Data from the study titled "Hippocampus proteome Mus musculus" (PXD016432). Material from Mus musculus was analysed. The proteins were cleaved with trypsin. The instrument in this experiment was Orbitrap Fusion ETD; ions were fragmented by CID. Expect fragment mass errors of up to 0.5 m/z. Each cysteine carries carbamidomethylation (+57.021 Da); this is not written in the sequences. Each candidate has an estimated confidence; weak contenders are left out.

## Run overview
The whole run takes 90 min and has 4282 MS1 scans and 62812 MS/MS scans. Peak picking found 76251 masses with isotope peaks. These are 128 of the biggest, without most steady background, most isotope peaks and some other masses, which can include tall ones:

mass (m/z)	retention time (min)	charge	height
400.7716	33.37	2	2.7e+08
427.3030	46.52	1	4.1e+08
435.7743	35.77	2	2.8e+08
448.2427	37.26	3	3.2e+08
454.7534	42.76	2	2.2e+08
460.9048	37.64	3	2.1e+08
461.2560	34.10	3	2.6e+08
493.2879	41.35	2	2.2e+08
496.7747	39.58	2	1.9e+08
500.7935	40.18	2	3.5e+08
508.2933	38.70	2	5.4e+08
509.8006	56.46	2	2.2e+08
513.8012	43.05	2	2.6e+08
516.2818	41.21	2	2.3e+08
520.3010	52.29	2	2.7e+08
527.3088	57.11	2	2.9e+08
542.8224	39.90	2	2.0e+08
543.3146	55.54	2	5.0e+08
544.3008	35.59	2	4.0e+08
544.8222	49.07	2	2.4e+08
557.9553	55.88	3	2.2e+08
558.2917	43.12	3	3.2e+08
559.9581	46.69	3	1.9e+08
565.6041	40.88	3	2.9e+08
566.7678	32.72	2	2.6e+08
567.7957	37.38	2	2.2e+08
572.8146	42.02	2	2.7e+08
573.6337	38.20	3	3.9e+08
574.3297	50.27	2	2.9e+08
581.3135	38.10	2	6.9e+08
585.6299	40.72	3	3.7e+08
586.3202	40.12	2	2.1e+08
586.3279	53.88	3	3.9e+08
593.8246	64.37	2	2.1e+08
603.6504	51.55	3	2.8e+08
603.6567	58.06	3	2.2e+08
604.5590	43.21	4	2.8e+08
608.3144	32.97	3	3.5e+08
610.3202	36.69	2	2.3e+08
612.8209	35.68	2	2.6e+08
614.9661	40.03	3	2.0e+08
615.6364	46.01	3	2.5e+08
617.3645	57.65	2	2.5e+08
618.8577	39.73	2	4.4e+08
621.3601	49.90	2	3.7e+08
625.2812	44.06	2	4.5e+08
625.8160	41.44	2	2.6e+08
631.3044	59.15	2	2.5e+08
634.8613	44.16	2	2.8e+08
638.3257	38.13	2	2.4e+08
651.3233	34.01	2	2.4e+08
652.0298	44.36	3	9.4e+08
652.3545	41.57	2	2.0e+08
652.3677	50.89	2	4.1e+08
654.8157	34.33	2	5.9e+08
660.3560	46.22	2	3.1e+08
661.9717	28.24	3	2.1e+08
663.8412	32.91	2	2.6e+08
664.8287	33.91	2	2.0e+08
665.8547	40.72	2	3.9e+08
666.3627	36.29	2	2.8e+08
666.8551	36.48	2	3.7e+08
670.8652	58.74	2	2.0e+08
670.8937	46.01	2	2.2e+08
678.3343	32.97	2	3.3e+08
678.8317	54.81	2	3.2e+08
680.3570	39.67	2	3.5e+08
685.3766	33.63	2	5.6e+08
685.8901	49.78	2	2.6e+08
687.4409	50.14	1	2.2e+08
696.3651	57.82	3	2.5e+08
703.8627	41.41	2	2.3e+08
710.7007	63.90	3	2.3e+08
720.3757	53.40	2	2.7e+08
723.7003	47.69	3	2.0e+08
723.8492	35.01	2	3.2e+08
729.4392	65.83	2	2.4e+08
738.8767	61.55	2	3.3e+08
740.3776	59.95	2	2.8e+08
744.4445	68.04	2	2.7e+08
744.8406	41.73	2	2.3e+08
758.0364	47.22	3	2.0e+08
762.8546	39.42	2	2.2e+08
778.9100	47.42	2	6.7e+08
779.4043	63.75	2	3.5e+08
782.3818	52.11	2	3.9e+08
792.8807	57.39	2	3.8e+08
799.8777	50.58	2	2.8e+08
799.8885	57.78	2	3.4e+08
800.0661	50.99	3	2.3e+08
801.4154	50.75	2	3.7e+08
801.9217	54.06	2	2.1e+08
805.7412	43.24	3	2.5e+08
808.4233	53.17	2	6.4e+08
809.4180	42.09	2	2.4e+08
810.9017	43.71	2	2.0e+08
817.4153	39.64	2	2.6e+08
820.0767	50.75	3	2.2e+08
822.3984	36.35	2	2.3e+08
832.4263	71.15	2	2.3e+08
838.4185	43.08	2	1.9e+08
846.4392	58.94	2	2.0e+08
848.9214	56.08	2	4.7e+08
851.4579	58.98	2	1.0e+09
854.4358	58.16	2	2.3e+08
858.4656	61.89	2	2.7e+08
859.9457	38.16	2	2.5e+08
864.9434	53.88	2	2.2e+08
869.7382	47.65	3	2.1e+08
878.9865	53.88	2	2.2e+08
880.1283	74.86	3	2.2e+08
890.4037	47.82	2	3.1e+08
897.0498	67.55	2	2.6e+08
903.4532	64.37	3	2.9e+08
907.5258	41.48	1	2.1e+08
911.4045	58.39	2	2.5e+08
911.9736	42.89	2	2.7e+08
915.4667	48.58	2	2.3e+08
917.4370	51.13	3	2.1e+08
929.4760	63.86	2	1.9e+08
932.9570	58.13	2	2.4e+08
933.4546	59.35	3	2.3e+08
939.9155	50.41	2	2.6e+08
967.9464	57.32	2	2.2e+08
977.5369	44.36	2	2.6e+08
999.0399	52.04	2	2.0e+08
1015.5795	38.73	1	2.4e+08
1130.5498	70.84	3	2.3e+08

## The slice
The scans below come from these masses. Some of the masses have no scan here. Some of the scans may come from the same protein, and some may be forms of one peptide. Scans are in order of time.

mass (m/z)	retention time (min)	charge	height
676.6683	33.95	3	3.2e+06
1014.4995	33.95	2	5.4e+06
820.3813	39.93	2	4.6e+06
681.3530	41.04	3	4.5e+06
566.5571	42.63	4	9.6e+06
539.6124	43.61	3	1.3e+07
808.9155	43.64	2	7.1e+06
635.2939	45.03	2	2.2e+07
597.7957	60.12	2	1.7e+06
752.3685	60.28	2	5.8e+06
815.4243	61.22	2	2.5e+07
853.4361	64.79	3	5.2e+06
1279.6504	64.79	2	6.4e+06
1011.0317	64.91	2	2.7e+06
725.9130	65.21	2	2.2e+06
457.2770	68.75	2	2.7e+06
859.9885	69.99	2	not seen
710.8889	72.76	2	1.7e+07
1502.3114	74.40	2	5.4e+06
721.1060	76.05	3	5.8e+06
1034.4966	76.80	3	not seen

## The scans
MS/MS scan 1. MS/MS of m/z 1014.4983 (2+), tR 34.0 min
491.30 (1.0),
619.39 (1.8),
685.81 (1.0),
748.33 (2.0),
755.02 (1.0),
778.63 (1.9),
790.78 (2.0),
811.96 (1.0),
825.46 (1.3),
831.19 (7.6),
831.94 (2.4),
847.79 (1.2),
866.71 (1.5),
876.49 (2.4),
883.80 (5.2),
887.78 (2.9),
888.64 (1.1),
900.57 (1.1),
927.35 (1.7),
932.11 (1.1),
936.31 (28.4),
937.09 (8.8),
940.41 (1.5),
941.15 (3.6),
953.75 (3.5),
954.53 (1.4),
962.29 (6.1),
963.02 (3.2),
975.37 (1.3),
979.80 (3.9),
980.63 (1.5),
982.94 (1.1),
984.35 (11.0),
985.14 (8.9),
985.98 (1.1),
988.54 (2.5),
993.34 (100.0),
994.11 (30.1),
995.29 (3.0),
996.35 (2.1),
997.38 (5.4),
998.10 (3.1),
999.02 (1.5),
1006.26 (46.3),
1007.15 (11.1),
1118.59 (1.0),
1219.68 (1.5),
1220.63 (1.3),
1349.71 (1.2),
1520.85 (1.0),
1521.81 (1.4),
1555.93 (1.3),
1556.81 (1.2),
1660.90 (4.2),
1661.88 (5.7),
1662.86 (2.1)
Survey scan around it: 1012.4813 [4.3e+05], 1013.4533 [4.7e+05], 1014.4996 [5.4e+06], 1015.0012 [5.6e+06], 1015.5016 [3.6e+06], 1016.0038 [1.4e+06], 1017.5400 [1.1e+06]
Fragment ions: 748.33: y(7), 876.49: y(8), 1660.90: y(15), 831.19: y(15)++, 887.78: y(16)++, 936.31: y(17)++, 988.54: y(9)-NH3
Best hit: (carb)-NPLPSKETIEQEKQAGES (fairly high)
Protein: Thymosin beta-4 (Tmsb4x, P20065)

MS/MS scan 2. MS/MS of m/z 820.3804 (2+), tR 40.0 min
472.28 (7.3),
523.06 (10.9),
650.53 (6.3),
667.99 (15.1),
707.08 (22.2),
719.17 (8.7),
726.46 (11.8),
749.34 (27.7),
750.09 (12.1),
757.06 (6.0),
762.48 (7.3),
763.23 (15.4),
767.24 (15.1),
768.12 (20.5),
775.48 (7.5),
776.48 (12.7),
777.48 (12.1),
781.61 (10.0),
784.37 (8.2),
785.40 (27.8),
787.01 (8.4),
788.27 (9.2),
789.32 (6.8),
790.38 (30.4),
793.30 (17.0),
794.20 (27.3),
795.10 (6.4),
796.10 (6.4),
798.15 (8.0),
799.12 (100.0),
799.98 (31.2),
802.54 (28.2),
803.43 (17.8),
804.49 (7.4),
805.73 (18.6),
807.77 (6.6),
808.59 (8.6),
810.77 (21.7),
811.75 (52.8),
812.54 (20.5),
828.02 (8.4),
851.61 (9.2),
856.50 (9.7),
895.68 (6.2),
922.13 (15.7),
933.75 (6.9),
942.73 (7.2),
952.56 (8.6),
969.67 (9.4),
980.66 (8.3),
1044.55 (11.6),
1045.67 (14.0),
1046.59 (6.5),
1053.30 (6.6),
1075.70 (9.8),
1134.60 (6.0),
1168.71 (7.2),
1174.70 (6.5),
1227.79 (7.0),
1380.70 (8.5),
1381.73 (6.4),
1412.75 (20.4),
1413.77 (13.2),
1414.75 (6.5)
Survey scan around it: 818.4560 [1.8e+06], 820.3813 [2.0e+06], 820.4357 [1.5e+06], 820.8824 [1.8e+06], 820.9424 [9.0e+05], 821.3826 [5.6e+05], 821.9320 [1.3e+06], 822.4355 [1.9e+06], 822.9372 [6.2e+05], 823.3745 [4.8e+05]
Fragment ions: 851.61: y(7), 980.66: y(8), 1174.70: y(10), 667.99: y(11)++, 749.34: y(12)++, 523.06: b(4), 1053.30: b(8), 1380.70: b(11), 1134.60: b(9)-H2O, 811.75: p-H2O++, 1381.73: b(11) M+1
Best hit: (carb)-VYCGHEYTVNNLK (low)
Protein: Hydroxyacylglutathione hydrolase, mitochondrial (Hagh, Q99KB8), if the peptide is right

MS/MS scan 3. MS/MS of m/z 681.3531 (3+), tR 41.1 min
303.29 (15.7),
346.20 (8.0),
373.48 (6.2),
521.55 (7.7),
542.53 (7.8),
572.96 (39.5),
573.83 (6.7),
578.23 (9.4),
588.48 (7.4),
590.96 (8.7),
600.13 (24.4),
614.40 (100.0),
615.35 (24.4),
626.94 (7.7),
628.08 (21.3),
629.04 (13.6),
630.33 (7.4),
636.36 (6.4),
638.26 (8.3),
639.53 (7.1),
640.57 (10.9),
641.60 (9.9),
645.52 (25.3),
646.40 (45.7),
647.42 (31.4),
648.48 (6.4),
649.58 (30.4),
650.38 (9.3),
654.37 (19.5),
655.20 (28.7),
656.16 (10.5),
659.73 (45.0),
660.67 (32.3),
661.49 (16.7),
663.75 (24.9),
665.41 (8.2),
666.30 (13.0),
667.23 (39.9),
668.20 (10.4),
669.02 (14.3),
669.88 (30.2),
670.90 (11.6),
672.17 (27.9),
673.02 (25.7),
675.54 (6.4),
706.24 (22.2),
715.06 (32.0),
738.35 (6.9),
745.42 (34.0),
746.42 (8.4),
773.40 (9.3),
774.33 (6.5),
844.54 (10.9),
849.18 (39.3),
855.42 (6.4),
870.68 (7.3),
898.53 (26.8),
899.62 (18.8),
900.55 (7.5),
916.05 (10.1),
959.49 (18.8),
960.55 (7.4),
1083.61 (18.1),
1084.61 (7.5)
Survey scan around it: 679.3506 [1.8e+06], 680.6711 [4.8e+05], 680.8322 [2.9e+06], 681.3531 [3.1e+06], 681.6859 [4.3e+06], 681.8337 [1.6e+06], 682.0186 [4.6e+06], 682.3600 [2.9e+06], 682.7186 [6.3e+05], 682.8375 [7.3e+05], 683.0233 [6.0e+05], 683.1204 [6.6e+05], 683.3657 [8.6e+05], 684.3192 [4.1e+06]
Fragment ions: 614.40: y(5), 745.42: y(6), 373.48: y(6)++, 844.54: y(7), 959.49: y(8), 572.96: y(10)++, 630.33: y(11)++, 849.18: y(15)++, 638.26: y(17)+++, 346.20: b(3), 898.53: b(8), 1083.61: b(10), 542.53: b(10)++, 649.58: b(12)++, 715.06: b(13)++, 590.96: b(11)-H2O++, 640.57: b(12)-H2O++, 600.13: b(11)++ or y(16)+++, 675.54: p-H2O+++, 615.35: y(5) M+1, 746.42: y(6) M+1, 960.55: y(8) M+1, 1084.61: b(10) M+1
Best hit: (carb)-SNTPIKVDGKDVMPEVNR (low)
Protein: Glucose-6-phosphate isomerase (Gpi, P06745), if the peptide is right

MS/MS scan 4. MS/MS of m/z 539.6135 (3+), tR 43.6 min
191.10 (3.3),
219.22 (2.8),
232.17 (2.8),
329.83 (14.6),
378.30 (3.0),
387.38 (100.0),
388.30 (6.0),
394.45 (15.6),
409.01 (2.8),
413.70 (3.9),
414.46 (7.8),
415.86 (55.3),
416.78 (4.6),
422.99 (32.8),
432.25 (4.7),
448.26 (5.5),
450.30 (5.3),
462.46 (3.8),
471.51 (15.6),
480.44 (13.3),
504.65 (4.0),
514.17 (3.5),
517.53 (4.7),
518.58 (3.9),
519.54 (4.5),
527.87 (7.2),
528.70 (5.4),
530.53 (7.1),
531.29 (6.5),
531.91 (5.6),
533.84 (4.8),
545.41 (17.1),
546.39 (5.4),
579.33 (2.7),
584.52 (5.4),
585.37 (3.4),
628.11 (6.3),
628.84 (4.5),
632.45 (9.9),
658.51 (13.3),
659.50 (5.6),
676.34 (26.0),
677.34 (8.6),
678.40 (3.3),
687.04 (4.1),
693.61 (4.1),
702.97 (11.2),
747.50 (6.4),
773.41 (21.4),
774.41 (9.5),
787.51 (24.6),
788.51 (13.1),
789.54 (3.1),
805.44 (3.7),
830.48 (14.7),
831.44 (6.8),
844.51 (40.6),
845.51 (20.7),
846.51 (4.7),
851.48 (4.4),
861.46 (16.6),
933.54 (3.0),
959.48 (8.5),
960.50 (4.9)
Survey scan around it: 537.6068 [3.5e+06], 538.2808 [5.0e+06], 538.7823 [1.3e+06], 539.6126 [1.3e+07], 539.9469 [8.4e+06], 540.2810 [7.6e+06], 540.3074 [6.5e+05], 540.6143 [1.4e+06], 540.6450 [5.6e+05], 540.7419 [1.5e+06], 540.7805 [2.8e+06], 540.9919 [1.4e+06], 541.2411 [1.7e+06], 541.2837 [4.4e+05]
Fragment ions: 232.17: y(2), 450.30: y(4), 579.33: y(5), 676.34: y(6), 773.41: y(7), 387.38: y(7)++, 830.48: y(8), 415.86: y(8)++, 959.48: y(9), 480.44: y(9)++, 545.41: b(4), 658.51: b(5), 329.83: b(5)++, 787.51: b(6), 394.45: b(6)++, 844.51: b(7), 422.99: b(7)++, 471.51: b(8)++ or y(9)-H2O++, 546.39: b(4) M+1, 659.50: b(5) M+1, 677.34: y(6) M+1, 774.41: y(7) M+1, 788.51: b(6) M+1, 831.44: y(8) M+1, 845.51: b(7) M+1, 960.50: y(9) M+1
Best hit: RFQILEGPPESMGR (high)
Protein: Rab GDP dissociation inhibitor alpha (Gdi1, P50396)

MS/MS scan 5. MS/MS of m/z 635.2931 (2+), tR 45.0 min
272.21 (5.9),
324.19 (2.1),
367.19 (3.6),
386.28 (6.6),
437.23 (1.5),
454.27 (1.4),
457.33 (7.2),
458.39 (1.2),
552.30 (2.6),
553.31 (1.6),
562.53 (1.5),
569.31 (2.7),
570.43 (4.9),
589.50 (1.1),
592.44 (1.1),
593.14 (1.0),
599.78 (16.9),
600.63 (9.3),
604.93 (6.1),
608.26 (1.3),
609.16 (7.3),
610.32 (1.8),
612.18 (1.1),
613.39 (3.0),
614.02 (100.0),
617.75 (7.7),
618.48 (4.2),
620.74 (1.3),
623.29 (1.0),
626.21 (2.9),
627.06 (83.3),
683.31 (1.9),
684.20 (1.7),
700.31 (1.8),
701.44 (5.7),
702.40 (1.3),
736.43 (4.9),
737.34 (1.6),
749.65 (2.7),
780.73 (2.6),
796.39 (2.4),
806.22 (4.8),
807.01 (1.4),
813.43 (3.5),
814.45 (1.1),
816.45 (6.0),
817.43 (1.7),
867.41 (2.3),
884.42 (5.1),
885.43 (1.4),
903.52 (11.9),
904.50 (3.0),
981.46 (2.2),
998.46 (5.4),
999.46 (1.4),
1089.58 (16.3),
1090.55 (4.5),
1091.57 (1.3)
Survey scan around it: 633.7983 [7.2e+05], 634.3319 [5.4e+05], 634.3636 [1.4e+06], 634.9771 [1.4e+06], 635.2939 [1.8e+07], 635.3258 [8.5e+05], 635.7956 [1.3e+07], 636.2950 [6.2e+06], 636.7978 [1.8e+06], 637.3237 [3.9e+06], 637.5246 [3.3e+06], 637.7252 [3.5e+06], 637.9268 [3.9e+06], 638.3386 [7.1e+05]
Fragment ions: 272.21: y(2), 386.28: y(3), 457.33: y(4), 570.43: y(5), 701.44: y(6), 816.45: y(7), 903.52: y(8), 1089.58: y(9), 367.19: b(2), 569.31: b(4), 700.31: b(5), 813.43: b(6), 884.42: b(7), 998.46: b(8), 796.39: b(6)-NH3, 867.41: b(7)-NH3, 981.46: b(8)-NH3, 458.39: y(4) M+1, 702.40: y(6) M+1, 814.45: b(6) M+1, 817.43: y(7) M+1, 904.50: y(8) M+1, 999.46: b(8) M+1, 1090.55: y(9) M+1
Best hit: (carb)-HWSDMLANPR (fairly high)
Protein: Synaptotagmin-1 (Syt1, P46096) (or a close relative)

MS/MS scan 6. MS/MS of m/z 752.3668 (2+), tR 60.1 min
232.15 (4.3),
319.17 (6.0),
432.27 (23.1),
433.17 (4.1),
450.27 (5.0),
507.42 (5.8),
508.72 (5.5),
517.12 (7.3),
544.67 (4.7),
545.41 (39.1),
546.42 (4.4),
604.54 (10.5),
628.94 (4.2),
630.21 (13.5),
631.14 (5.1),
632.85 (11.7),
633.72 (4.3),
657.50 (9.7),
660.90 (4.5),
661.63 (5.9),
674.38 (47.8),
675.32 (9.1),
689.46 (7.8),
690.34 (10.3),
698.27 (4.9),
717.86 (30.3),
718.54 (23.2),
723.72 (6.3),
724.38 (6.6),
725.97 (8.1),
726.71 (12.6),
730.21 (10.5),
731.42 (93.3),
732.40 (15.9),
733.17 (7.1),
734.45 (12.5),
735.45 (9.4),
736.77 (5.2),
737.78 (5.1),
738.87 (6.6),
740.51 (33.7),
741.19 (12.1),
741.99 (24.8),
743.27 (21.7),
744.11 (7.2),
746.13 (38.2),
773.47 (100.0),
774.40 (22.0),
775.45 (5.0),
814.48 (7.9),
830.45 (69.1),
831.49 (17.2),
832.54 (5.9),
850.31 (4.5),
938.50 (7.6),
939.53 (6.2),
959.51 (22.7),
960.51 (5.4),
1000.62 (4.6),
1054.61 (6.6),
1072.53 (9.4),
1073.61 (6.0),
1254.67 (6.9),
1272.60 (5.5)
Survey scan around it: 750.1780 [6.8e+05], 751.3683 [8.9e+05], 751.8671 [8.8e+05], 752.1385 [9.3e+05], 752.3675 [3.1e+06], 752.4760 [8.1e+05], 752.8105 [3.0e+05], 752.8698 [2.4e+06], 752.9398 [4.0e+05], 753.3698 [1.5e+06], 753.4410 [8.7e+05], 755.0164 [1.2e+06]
Relative to scan 4, the neutral mass is about 113.10 Da lighter. The peaks in common include that scan's y(2), y(4), y(7), y(8) and y(9). Moved by the same mass: scan 4's b(4) to 432.27 (b(3) here), b(5) to 545.41 (b(4) here), b(6) to 674.38 (b(5) here), b(7) to 731.42 (b(6) here).
Fragment ions: 232.15: y(2), 450.27: y(4), 773.47: y(7), 830.45: y(8), 959.51: y(9), 1072.53: y(10), 319.17: b(2), 432.27: b(3), 545.41: b(4), 674.38: b(5), 731.42: b(6), 1272.60: b(11), 1254.67: b(11)-H2O, 657.50: y(12)++ or b(5)-NH3, 743.27: p-H2O++, 546.42: b(4) M+1, 675.32: b(5) M+1, 732.40: b(6) M+1, 774.40: y(7) M+1, 831.49: y(8) M+1, 960.51: y(9) M+1, 1073.61: y(10) M+1
Best hit: (carb)-FQILEGPPESMGR (fairly high)
Protein: Rab GDP dissociation inhibitor alpha (Gdi1, P50396)

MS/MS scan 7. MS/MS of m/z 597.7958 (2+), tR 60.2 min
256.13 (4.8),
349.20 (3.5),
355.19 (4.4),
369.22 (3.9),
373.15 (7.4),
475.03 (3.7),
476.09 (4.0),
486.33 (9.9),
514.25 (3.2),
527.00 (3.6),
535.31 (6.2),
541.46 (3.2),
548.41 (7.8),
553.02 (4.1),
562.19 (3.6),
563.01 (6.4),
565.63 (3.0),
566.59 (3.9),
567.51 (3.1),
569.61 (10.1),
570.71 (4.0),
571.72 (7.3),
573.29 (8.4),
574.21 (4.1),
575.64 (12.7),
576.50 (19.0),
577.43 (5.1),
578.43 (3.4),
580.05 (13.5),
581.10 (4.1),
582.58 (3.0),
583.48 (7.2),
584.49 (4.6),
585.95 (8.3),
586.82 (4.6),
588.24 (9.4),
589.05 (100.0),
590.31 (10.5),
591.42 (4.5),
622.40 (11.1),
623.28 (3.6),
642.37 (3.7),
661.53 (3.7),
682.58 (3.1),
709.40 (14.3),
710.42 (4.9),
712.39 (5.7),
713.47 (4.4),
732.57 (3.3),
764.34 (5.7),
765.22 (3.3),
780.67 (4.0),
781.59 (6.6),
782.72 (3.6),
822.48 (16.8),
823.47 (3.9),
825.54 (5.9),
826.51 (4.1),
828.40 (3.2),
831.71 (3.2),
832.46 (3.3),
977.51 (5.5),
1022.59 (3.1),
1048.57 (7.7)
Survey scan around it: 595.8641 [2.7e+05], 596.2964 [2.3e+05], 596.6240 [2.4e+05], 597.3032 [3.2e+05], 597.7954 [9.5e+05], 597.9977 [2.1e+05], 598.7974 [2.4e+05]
Fragment ions: 349.20: y(3), 535.31: y(4), 622.40: y(5), 709.40: y(6), 822.48: y(7), 1022.59: y(9), 373.15: b(3), 486.33: b(4), 573.29: b(5), 977.51: b(8), 1048.57: b(9), 256.13: b(2)-H2O, 642.37: b(6)-H2O, 828.40: b(7)-H2O, 589.05: p-H2O++, 574.21: b(5) M+1, 623.28: y(5) M+1, 710.42: y(6) M+1, 823.47: y(7) M+1
Best hit: (carb)-ETVLSSWMAK (fairly high)
Protein: Calcium-dependent secretion activator 1 (Cadps, Q80TJ1)

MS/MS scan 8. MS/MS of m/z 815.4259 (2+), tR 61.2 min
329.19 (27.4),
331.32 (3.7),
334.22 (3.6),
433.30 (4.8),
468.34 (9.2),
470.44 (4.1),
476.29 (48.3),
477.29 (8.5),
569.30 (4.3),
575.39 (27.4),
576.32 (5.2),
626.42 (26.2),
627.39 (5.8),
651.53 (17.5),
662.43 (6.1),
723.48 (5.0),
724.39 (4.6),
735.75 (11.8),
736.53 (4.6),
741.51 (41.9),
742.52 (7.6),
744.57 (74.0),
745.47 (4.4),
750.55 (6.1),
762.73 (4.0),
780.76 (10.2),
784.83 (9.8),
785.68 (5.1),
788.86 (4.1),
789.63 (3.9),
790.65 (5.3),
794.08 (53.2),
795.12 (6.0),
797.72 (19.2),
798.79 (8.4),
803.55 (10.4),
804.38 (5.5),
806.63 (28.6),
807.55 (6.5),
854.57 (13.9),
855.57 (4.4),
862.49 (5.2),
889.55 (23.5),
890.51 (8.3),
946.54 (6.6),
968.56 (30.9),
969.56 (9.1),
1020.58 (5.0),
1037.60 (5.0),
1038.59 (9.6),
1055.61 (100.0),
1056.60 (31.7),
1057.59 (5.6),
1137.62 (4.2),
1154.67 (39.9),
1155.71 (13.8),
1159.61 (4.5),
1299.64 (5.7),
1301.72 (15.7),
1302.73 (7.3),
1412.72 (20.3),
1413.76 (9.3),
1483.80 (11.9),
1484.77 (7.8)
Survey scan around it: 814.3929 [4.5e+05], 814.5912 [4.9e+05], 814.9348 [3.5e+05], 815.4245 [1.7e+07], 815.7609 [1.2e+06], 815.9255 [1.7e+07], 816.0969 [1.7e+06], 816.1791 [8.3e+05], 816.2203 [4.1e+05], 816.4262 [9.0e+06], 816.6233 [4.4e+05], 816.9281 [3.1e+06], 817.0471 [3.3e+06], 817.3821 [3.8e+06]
Fragment ions: 331.32: y(3), 468.34: y(4), 569.30: y(5), 626.42: y(6), 741.51: y(7), 854.57: y(8), 968.56: y(9), 1055.61: y(10), 1154.67: y(11), 1301.72: y(12), 651.53: y(12)++, 744.57: y(13)++, 329.19: b(2), 476.29: b(3), 575.39: b(4), 662.43: b(5), 889.55: b(7), 1299.64: b(11), 1412.72: b(12), 1483.80: b(13), 723.48: y(7)-H2O, 1037.60: y(10)-H2O, 1038.59: y(10)-NH3, 1137.62: y(11)-NH3, 806.63: p-H2O++, 477.29: b(3) M+1, 576.32: b(4) M+1, 627.39: y(6) M+1, 742.52: y(7) M+1, 855.57: y(8) M+1, 890.51: b(7) M+1, 969.56: y(9) M+1, 1056.60: y(10) M+1, 1155.71: y(11) M+1, 1302.73: y(12) M+1, 1413.76: b(12) M+1, 1484.77: b(13) M+1
Best hit: (carb)-VWFVSNIDGTHIAK (fairly high)
Protein: Glucose-6-phosphate isomerase (Gpi, P06745)

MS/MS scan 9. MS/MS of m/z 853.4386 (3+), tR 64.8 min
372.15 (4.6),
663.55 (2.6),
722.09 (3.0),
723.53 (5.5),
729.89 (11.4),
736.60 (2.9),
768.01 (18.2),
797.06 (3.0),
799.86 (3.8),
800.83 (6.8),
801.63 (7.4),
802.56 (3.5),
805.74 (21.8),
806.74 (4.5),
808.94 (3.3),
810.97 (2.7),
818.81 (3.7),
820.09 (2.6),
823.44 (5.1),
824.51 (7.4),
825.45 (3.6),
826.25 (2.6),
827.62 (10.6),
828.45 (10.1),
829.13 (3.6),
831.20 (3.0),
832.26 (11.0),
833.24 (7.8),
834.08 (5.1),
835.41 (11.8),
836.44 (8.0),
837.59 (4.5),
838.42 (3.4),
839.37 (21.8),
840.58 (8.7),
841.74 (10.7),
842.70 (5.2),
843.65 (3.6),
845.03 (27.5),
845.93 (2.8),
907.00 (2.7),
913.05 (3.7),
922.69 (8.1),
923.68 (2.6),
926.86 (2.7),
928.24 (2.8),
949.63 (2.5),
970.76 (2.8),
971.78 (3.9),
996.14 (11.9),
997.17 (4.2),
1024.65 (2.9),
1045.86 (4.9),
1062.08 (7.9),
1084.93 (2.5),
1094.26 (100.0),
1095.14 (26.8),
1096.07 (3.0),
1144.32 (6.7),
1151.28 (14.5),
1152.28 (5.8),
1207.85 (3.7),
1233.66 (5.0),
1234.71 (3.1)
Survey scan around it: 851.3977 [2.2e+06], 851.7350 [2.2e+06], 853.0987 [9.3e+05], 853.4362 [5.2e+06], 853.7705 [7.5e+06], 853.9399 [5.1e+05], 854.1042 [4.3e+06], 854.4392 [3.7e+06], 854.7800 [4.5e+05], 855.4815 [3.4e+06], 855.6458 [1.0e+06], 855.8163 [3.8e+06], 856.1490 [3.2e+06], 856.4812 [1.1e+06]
Fragment ions: 949.63: y(9), 663.55: y(12)++, 922.69: y(16)++, 996.14: y(17)++, 1094.26: y(19)++, 729.89: y(19)+++, 1151.28: y(20)++, 768.01: y(20)+++, 372.15: b(3), 1233.66: b(10), 805.74: b(13)++ or y(21)+++, 1234.71: b(10) M+1
Best hit: (carb)-TLNPVFNEQFTFKVPYSELGGK (fairly high)
Protein: Synaptotagmin-1 (Syt1, P46096)

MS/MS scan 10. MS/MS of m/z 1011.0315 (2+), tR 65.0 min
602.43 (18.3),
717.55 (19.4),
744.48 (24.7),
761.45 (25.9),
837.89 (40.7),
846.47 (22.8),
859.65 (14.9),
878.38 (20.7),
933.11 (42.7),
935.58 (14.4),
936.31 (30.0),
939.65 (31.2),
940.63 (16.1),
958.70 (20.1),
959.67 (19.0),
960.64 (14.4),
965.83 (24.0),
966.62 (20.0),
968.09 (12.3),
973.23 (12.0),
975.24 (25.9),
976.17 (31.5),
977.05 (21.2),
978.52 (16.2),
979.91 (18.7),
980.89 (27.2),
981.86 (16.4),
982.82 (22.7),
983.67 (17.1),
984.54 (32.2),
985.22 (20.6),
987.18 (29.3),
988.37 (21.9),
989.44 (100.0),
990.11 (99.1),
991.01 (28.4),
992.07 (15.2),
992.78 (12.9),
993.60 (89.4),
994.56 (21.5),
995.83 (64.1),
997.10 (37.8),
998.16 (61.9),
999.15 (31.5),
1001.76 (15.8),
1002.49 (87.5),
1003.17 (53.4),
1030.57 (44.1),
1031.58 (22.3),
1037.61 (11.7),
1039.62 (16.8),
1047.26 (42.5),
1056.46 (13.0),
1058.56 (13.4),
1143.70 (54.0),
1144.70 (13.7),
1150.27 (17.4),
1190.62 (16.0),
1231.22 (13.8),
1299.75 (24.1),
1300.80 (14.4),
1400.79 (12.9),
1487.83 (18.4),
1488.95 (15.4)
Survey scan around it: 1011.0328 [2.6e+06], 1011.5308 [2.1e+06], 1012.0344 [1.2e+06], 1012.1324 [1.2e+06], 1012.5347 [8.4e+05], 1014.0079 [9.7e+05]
Fragment ions: 602.43: y(5), 717.55: y(6), 846.47: y(7), 1030.57: y(9), 1143.70: y(10), 1299.75: y(12), 1400.79: y(13), 1487.83: y(14), 744.48: y(14)++, 859.65: y(16)++, 933.11: y(17)++, 878.38: b(8), 761.45: b(7)-H2O, 1002.49: p-H2O++, 1031.58: y(9) M+1, 1144.70: y(10) M+1, 1300.80: y(12) M+1, 1488.95: y(14) M+1
Best hit: (carb)-LFTESTGVLALEDKELGR (medium)
Protein: Calcium-dependent secretion activator 1 (Cadps, Q80TJ1) (or a close relative), if the peptide is right

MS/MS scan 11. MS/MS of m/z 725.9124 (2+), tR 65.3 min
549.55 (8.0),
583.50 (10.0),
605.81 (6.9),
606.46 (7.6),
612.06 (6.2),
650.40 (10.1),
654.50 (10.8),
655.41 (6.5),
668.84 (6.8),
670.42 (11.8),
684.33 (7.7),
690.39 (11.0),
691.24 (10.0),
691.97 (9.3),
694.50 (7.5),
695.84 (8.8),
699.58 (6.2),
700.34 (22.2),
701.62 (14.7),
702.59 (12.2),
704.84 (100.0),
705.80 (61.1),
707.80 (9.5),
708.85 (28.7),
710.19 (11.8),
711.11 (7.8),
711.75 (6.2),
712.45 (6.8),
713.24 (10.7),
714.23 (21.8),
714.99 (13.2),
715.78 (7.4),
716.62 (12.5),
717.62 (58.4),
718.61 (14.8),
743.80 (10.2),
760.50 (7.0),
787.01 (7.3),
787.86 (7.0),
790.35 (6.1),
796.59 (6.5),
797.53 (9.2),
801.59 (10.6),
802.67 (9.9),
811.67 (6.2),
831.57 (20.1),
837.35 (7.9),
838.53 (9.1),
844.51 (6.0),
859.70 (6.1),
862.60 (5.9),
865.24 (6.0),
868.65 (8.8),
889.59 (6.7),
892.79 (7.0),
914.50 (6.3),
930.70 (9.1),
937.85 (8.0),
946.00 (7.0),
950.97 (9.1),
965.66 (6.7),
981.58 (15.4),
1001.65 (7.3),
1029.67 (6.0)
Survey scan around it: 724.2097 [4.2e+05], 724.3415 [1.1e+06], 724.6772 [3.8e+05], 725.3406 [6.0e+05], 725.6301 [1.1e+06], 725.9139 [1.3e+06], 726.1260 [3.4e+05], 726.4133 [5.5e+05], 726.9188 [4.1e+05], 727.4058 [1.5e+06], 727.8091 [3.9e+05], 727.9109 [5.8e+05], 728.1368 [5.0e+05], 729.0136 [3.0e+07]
Fragment ions: 583.50: y(5), 654.50: y(6), 801.59: y(7), 1029.67: y(9), 650.40: b(5), 797.53: b(6), 868.65: b(7), 965.66: b(8)
Best hit: (carb)-HLQDLFAPLVVR (very low)
Protein: Calcium-dependent secretion activator 1 (Cadps, Q80TJ1), if the peptide is right

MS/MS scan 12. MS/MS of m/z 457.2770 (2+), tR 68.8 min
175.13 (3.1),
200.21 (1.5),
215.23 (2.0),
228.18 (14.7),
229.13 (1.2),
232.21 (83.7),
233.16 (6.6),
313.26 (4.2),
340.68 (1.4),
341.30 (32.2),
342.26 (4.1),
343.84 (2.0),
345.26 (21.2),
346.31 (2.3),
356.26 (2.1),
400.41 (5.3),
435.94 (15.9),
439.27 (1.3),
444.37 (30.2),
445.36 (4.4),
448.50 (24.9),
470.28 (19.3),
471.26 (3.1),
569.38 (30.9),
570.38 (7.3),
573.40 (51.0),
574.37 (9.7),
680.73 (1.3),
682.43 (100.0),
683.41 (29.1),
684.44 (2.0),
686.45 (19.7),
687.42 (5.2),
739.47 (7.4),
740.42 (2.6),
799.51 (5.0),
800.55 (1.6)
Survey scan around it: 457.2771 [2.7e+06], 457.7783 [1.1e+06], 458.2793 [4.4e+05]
Fragment ions: 175.13: y(1), 232.21: y(2), 345.26: y(3), 444.37: y(4), 573.40: y(5), 686.45: y(6), 343.84: y(6)++, 799.51: y(7), 400.41: y(7)++, 228.18: b(2), 341.30: b(3), 470.28: b(4), 569.38: b(5), 682.43: b(6), 739.47: b(7), 200.21: a(2), 313.26: a(3), 448.50: p-H2O++, 445.36: y(4) M+1, 471.26: b(4) M+1, 570.38: b(5) M+1, 574.37: y(5) M+1, 683.41: b(6) M+1, 687.42: y(6) M+1, 740.42: b(7) M+1, 800.55: y(7) M+1
Best hit: (carb)-ALLEVLGR (fairly high)
Protein: Hydroxyacylglutathione hydrolase, mitochondrial (Hagh, Q99KB8)

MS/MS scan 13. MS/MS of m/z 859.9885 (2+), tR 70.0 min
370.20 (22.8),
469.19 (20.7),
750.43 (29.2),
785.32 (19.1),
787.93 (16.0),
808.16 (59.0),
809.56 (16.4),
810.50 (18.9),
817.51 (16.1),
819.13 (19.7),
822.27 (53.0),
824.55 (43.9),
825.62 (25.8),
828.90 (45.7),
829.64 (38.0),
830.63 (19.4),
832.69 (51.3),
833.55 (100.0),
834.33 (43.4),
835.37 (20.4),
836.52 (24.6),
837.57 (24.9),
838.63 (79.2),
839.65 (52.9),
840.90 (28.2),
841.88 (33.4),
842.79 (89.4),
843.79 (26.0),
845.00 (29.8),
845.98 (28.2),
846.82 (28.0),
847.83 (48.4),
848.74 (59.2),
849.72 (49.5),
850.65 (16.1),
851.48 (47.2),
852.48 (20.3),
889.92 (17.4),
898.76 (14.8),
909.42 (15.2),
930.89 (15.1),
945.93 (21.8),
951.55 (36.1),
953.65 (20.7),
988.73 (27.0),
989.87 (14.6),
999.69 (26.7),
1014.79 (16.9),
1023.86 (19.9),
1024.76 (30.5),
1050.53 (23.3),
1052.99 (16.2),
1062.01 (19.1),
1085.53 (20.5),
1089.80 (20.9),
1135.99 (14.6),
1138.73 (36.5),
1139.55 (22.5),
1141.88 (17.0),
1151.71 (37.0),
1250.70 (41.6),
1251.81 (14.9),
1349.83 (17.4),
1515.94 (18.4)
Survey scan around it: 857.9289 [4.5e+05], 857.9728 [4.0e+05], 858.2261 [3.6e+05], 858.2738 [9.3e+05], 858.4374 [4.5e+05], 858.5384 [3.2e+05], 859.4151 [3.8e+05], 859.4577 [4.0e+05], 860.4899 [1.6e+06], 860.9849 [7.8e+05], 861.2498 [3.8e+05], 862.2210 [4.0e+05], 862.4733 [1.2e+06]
Fragment ions: 838.63: y(7), 951.55: y(8), 1050.53: y(9), 1151.71: y(10), 1250.70: y(11), 1349.83: y(12), 370.20: b(3), 469.19: b(4), 1515.94: b(13), 750.43: b(7)-H2O, 839.65: y(7) M+1, 1251.81: y(11) M+1
Best hit: (carb)-VQVVVTVLDYDKIGK (very low); (carb)-VQVVVTVLDYDKLGK (very low)
These differ only by I and L, which have the same mass.
Protein: Synaptotagmin-1 (Syt1, P46096) (or a close relative), if the peptide is right

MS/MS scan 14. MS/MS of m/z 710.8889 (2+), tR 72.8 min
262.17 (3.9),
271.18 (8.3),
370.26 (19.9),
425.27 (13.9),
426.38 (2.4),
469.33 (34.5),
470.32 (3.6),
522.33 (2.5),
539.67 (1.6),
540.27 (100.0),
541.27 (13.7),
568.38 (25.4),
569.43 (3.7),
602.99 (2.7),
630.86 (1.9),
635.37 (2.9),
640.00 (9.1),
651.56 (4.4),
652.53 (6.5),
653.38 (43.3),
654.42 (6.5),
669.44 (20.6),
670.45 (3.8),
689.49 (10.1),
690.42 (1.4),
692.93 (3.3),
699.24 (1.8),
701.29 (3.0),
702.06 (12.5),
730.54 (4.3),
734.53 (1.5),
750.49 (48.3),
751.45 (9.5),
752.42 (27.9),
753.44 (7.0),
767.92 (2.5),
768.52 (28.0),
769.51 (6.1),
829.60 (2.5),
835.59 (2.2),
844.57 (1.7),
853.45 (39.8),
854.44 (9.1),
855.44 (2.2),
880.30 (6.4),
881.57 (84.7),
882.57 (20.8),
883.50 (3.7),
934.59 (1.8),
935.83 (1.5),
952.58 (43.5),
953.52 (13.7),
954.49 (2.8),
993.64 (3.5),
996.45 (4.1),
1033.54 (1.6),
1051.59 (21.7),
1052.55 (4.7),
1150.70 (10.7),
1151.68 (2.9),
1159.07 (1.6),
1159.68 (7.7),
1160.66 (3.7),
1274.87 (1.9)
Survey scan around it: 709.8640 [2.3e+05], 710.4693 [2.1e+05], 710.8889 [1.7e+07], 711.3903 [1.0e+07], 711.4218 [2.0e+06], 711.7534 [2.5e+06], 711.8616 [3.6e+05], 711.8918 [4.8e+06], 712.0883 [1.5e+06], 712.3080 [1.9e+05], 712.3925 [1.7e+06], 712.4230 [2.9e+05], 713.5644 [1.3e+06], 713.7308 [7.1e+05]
Fragment ions: 262.17: y(2), 425.27: y(3), 540.27: y(4), 653.38: y(5), 752.42: y(6), 853.45: y(7), 952.58: y(8), 1051.59: y(9), 1150.70: y(10), 640.00: y(11)++, 271.18: b(2), 370.26: b(3), 469.33: b(4), 568.38: b(5), 669.44: b(6), 768.52: b(7), 881.57: b(8), 1159.68: b(10), 522.33: y(4)-H2O, 635.37: y(5)-H2O, 835.59: y(7)-H2O, 651.56: b(6)-H2O, 652.53: b(6)-NH3, 750.49: b(7)-H2O, 702.06: p-H2O++, 426.38: y(3) M+1, 470.32: b(4) M+1, 541.27: y(4) M+1, 569.43: b(5) M+1, 654.42: y(5) M+1, 670.45: b(6) M+1, 753.44: y(6) M+1, 769.51: b(7) M+1, 854.44: y(7) M+1, 882.57: b(8) M+1, 953.52: y(8) M+1, 1052.55: y(9) M+1, 1151.68: y(10) M+1, 1160.66: b(10) M+1
Best hit: (carb)-VQVVVTVLDYDK (fairly high)
Protein: Synaptotagmin-1 (Syt1, P46096) (or a close relative)

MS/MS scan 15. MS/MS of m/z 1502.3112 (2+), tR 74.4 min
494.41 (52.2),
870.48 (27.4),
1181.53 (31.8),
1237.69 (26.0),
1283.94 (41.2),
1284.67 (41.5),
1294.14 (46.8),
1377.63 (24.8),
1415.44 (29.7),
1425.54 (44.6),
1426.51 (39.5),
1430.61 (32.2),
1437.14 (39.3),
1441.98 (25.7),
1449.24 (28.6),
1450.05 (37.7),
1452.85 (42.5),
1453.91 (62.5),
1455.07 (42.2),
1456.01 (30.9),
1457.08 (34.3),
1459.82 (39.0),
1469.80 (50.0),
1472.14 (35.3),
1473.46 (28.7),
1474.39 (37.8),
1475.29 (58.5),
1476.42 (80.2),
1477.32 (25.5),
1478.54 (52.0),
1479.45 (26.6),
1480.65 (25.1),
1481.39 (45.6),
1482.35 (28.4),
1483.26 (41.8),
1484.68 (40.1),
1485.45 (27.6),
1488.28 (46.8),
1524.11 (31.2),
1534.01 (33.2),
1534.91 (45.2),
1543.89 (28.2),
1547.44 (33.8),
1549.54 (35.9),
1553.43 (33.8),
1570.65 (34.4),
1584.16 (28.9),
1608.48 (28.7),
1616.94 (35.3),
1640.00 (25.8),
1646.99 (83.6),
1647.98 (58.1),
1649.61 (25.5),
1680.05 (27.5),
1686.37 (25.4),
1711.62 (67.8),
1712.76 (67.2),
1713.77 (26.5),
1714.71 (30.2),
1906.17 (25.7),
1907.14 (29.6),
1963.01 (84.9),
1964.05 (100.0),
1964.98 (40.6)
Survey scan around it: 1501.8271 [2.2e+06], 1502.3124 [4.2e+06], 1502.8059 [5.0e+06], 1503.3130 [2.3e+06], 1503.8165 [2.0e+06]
Fragment ions: 494.41: y(4), 1534.01: y(14), 1646.99: y(15), 1906.17: y(18), 1963.01: y(19), 870.48: b(8), 1469.80: b(15), 1449.24: y(28)-H2O++, 1647.98: y(15) M+1, 1907.14: y(18) M+1, 1964.05: y(19) M+1
Best hit: SITDIINIGIGGSDLGPLMVTEALKPYSK selected as M+1 (medium)
Protein: Glucose-6-phosphate isomerase (Gpi, P06745), if the peptide is right

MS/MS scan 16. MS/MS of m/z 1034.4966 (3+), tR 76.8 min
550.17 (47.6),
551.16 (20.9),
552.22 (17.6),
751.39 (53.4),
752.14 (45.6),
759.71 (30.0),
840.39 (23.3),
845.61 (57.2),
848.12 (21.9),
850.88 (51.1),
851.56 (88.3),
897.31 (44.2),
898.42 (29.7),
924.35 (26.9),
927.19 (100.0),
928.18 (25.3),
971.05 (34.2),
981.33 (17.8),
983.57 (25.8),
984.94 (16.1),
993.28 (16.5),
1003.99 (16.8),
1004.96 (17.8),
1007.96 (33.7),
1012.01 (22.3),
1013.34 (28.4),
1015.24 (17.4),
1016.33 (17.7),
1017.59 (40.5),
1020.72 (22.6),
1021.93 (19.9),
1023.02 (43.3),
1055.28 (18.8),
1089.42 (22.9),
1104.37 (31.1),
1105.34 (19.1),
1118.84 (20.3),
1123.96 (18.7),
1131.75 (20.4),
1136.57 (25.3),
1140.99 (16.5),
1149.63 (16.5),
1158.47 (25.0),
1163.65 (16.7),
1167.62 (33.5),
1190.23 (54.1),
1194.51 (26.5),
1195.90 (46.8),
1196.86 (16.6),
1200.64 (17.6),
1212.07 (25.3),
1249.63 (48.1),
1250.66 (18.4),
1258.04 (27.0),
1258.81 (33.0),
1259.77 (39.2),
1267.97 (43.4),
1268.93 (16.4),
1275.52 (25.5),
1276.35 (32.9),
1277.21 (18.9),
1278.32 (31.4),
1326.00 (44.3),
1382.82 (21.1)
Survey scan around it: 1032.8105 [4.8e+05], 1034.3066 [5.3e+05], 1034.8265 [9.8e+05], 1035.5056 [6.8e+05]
Fragment ions: 848.12: y(16)++, 927.19: y(18)++, 983.57: y(19)++, 1278.32: y(24)++, 924.35: b(7), 1136.57: b(9), 1249.63: b(10), 840.39: b(15)++, 1140.99: b(20)++, 1250.66: b(10) M+1
Best hit: (ac)-MDEEYDVIVLGTGLTECILSGIM(ox)SVNGK (fairly high)
Protein: Rab GDP dissociation inhibitor alpha (Gdi1, P50396)

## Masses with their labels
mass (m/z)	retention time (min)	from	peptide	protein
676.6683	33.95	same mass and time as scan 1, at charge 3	(carb)-NPLPSKETIEQEKQAGES	Tmsb4x
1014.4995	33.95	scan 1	(carb)-NPLPSKETIEQEKQAGES	Tmsb4x
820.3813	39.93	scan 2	(carb)-VYCGHEYTVNNLK (only a guess)	Hagh, if the peptide is right
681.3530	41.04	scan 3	(carb)-SNTPIKVDGKDVMPEVNR (only a guess)	Gpi, if the peptide is right
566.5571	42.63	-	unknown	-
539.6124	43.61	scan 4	RFQILEGPPESMGR	Gdi1
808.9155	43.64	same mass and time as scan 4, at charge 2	RFQILEGPPESMGR	Gdi1
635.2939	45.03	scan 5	(carb)-HWSDMLANPR	Syt1 (or a close relative)
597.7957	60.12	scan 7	(carb)-ETVLSSWMAK	Cadps
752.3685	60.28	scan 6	(carb)-FQILEGPPESMGR	Gdi1
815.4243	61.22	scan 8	(carb)-VWFVSNIDGTHIAK	Gpi
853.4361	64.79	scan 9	(carb)-TLNPVFNEQFTFKVPYSELGGK	Syt1
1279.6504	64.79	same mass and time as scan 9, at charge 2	(carb)-TLNPVFNEQFTFKVPYSELGGK	Syt1
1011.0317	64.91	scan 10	(carb)-LFTESTGVLALEDKELGR (uncertain)	Cadps (or a close relative), if the peptide is right
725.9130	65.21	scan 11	(carb)-HLQDLFAPLVVR (only a guess)	Cadps, if the peptide is right
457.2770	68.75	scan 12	(carb)-ALLEVLGR	Hagh
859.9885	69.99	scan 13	(carb)-VQVVVTVLDYDKIGK (only a guess)	Syt1 (or a close relative), if the peptide is right
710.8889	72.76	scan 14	(carb)-VQVVVTVLDYDK	Syt1 (or a close relative)
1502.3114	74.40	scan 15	SITDIINIGIGGSDLGPLMVTEALKPYSK selected as M+1 (uncertain)	Gpi, if the peptide is right
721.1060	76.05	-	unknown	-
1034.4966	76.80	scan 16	(ac)-MDEEYDVIVLGTGLTECILSGIM(ox)SVNGK	Gdi1

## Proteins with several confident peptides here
- Scans 4, 6 and 16: 3 peptides of Rab GDP dissociation inhibitor alpha (Gdi1, P50396). These scans cover residues 1-28 and 55-68 of its 447 residues.
- Scans 5, 9 and 14: 3 peptides of Synaptotagmin-1 (Syt1, P46096). These scans cover residues 201-222, 355-366 and 389-398 of its 421 residues. 2 of the peptides could also come from a close relative. Scan 13 may belong here too.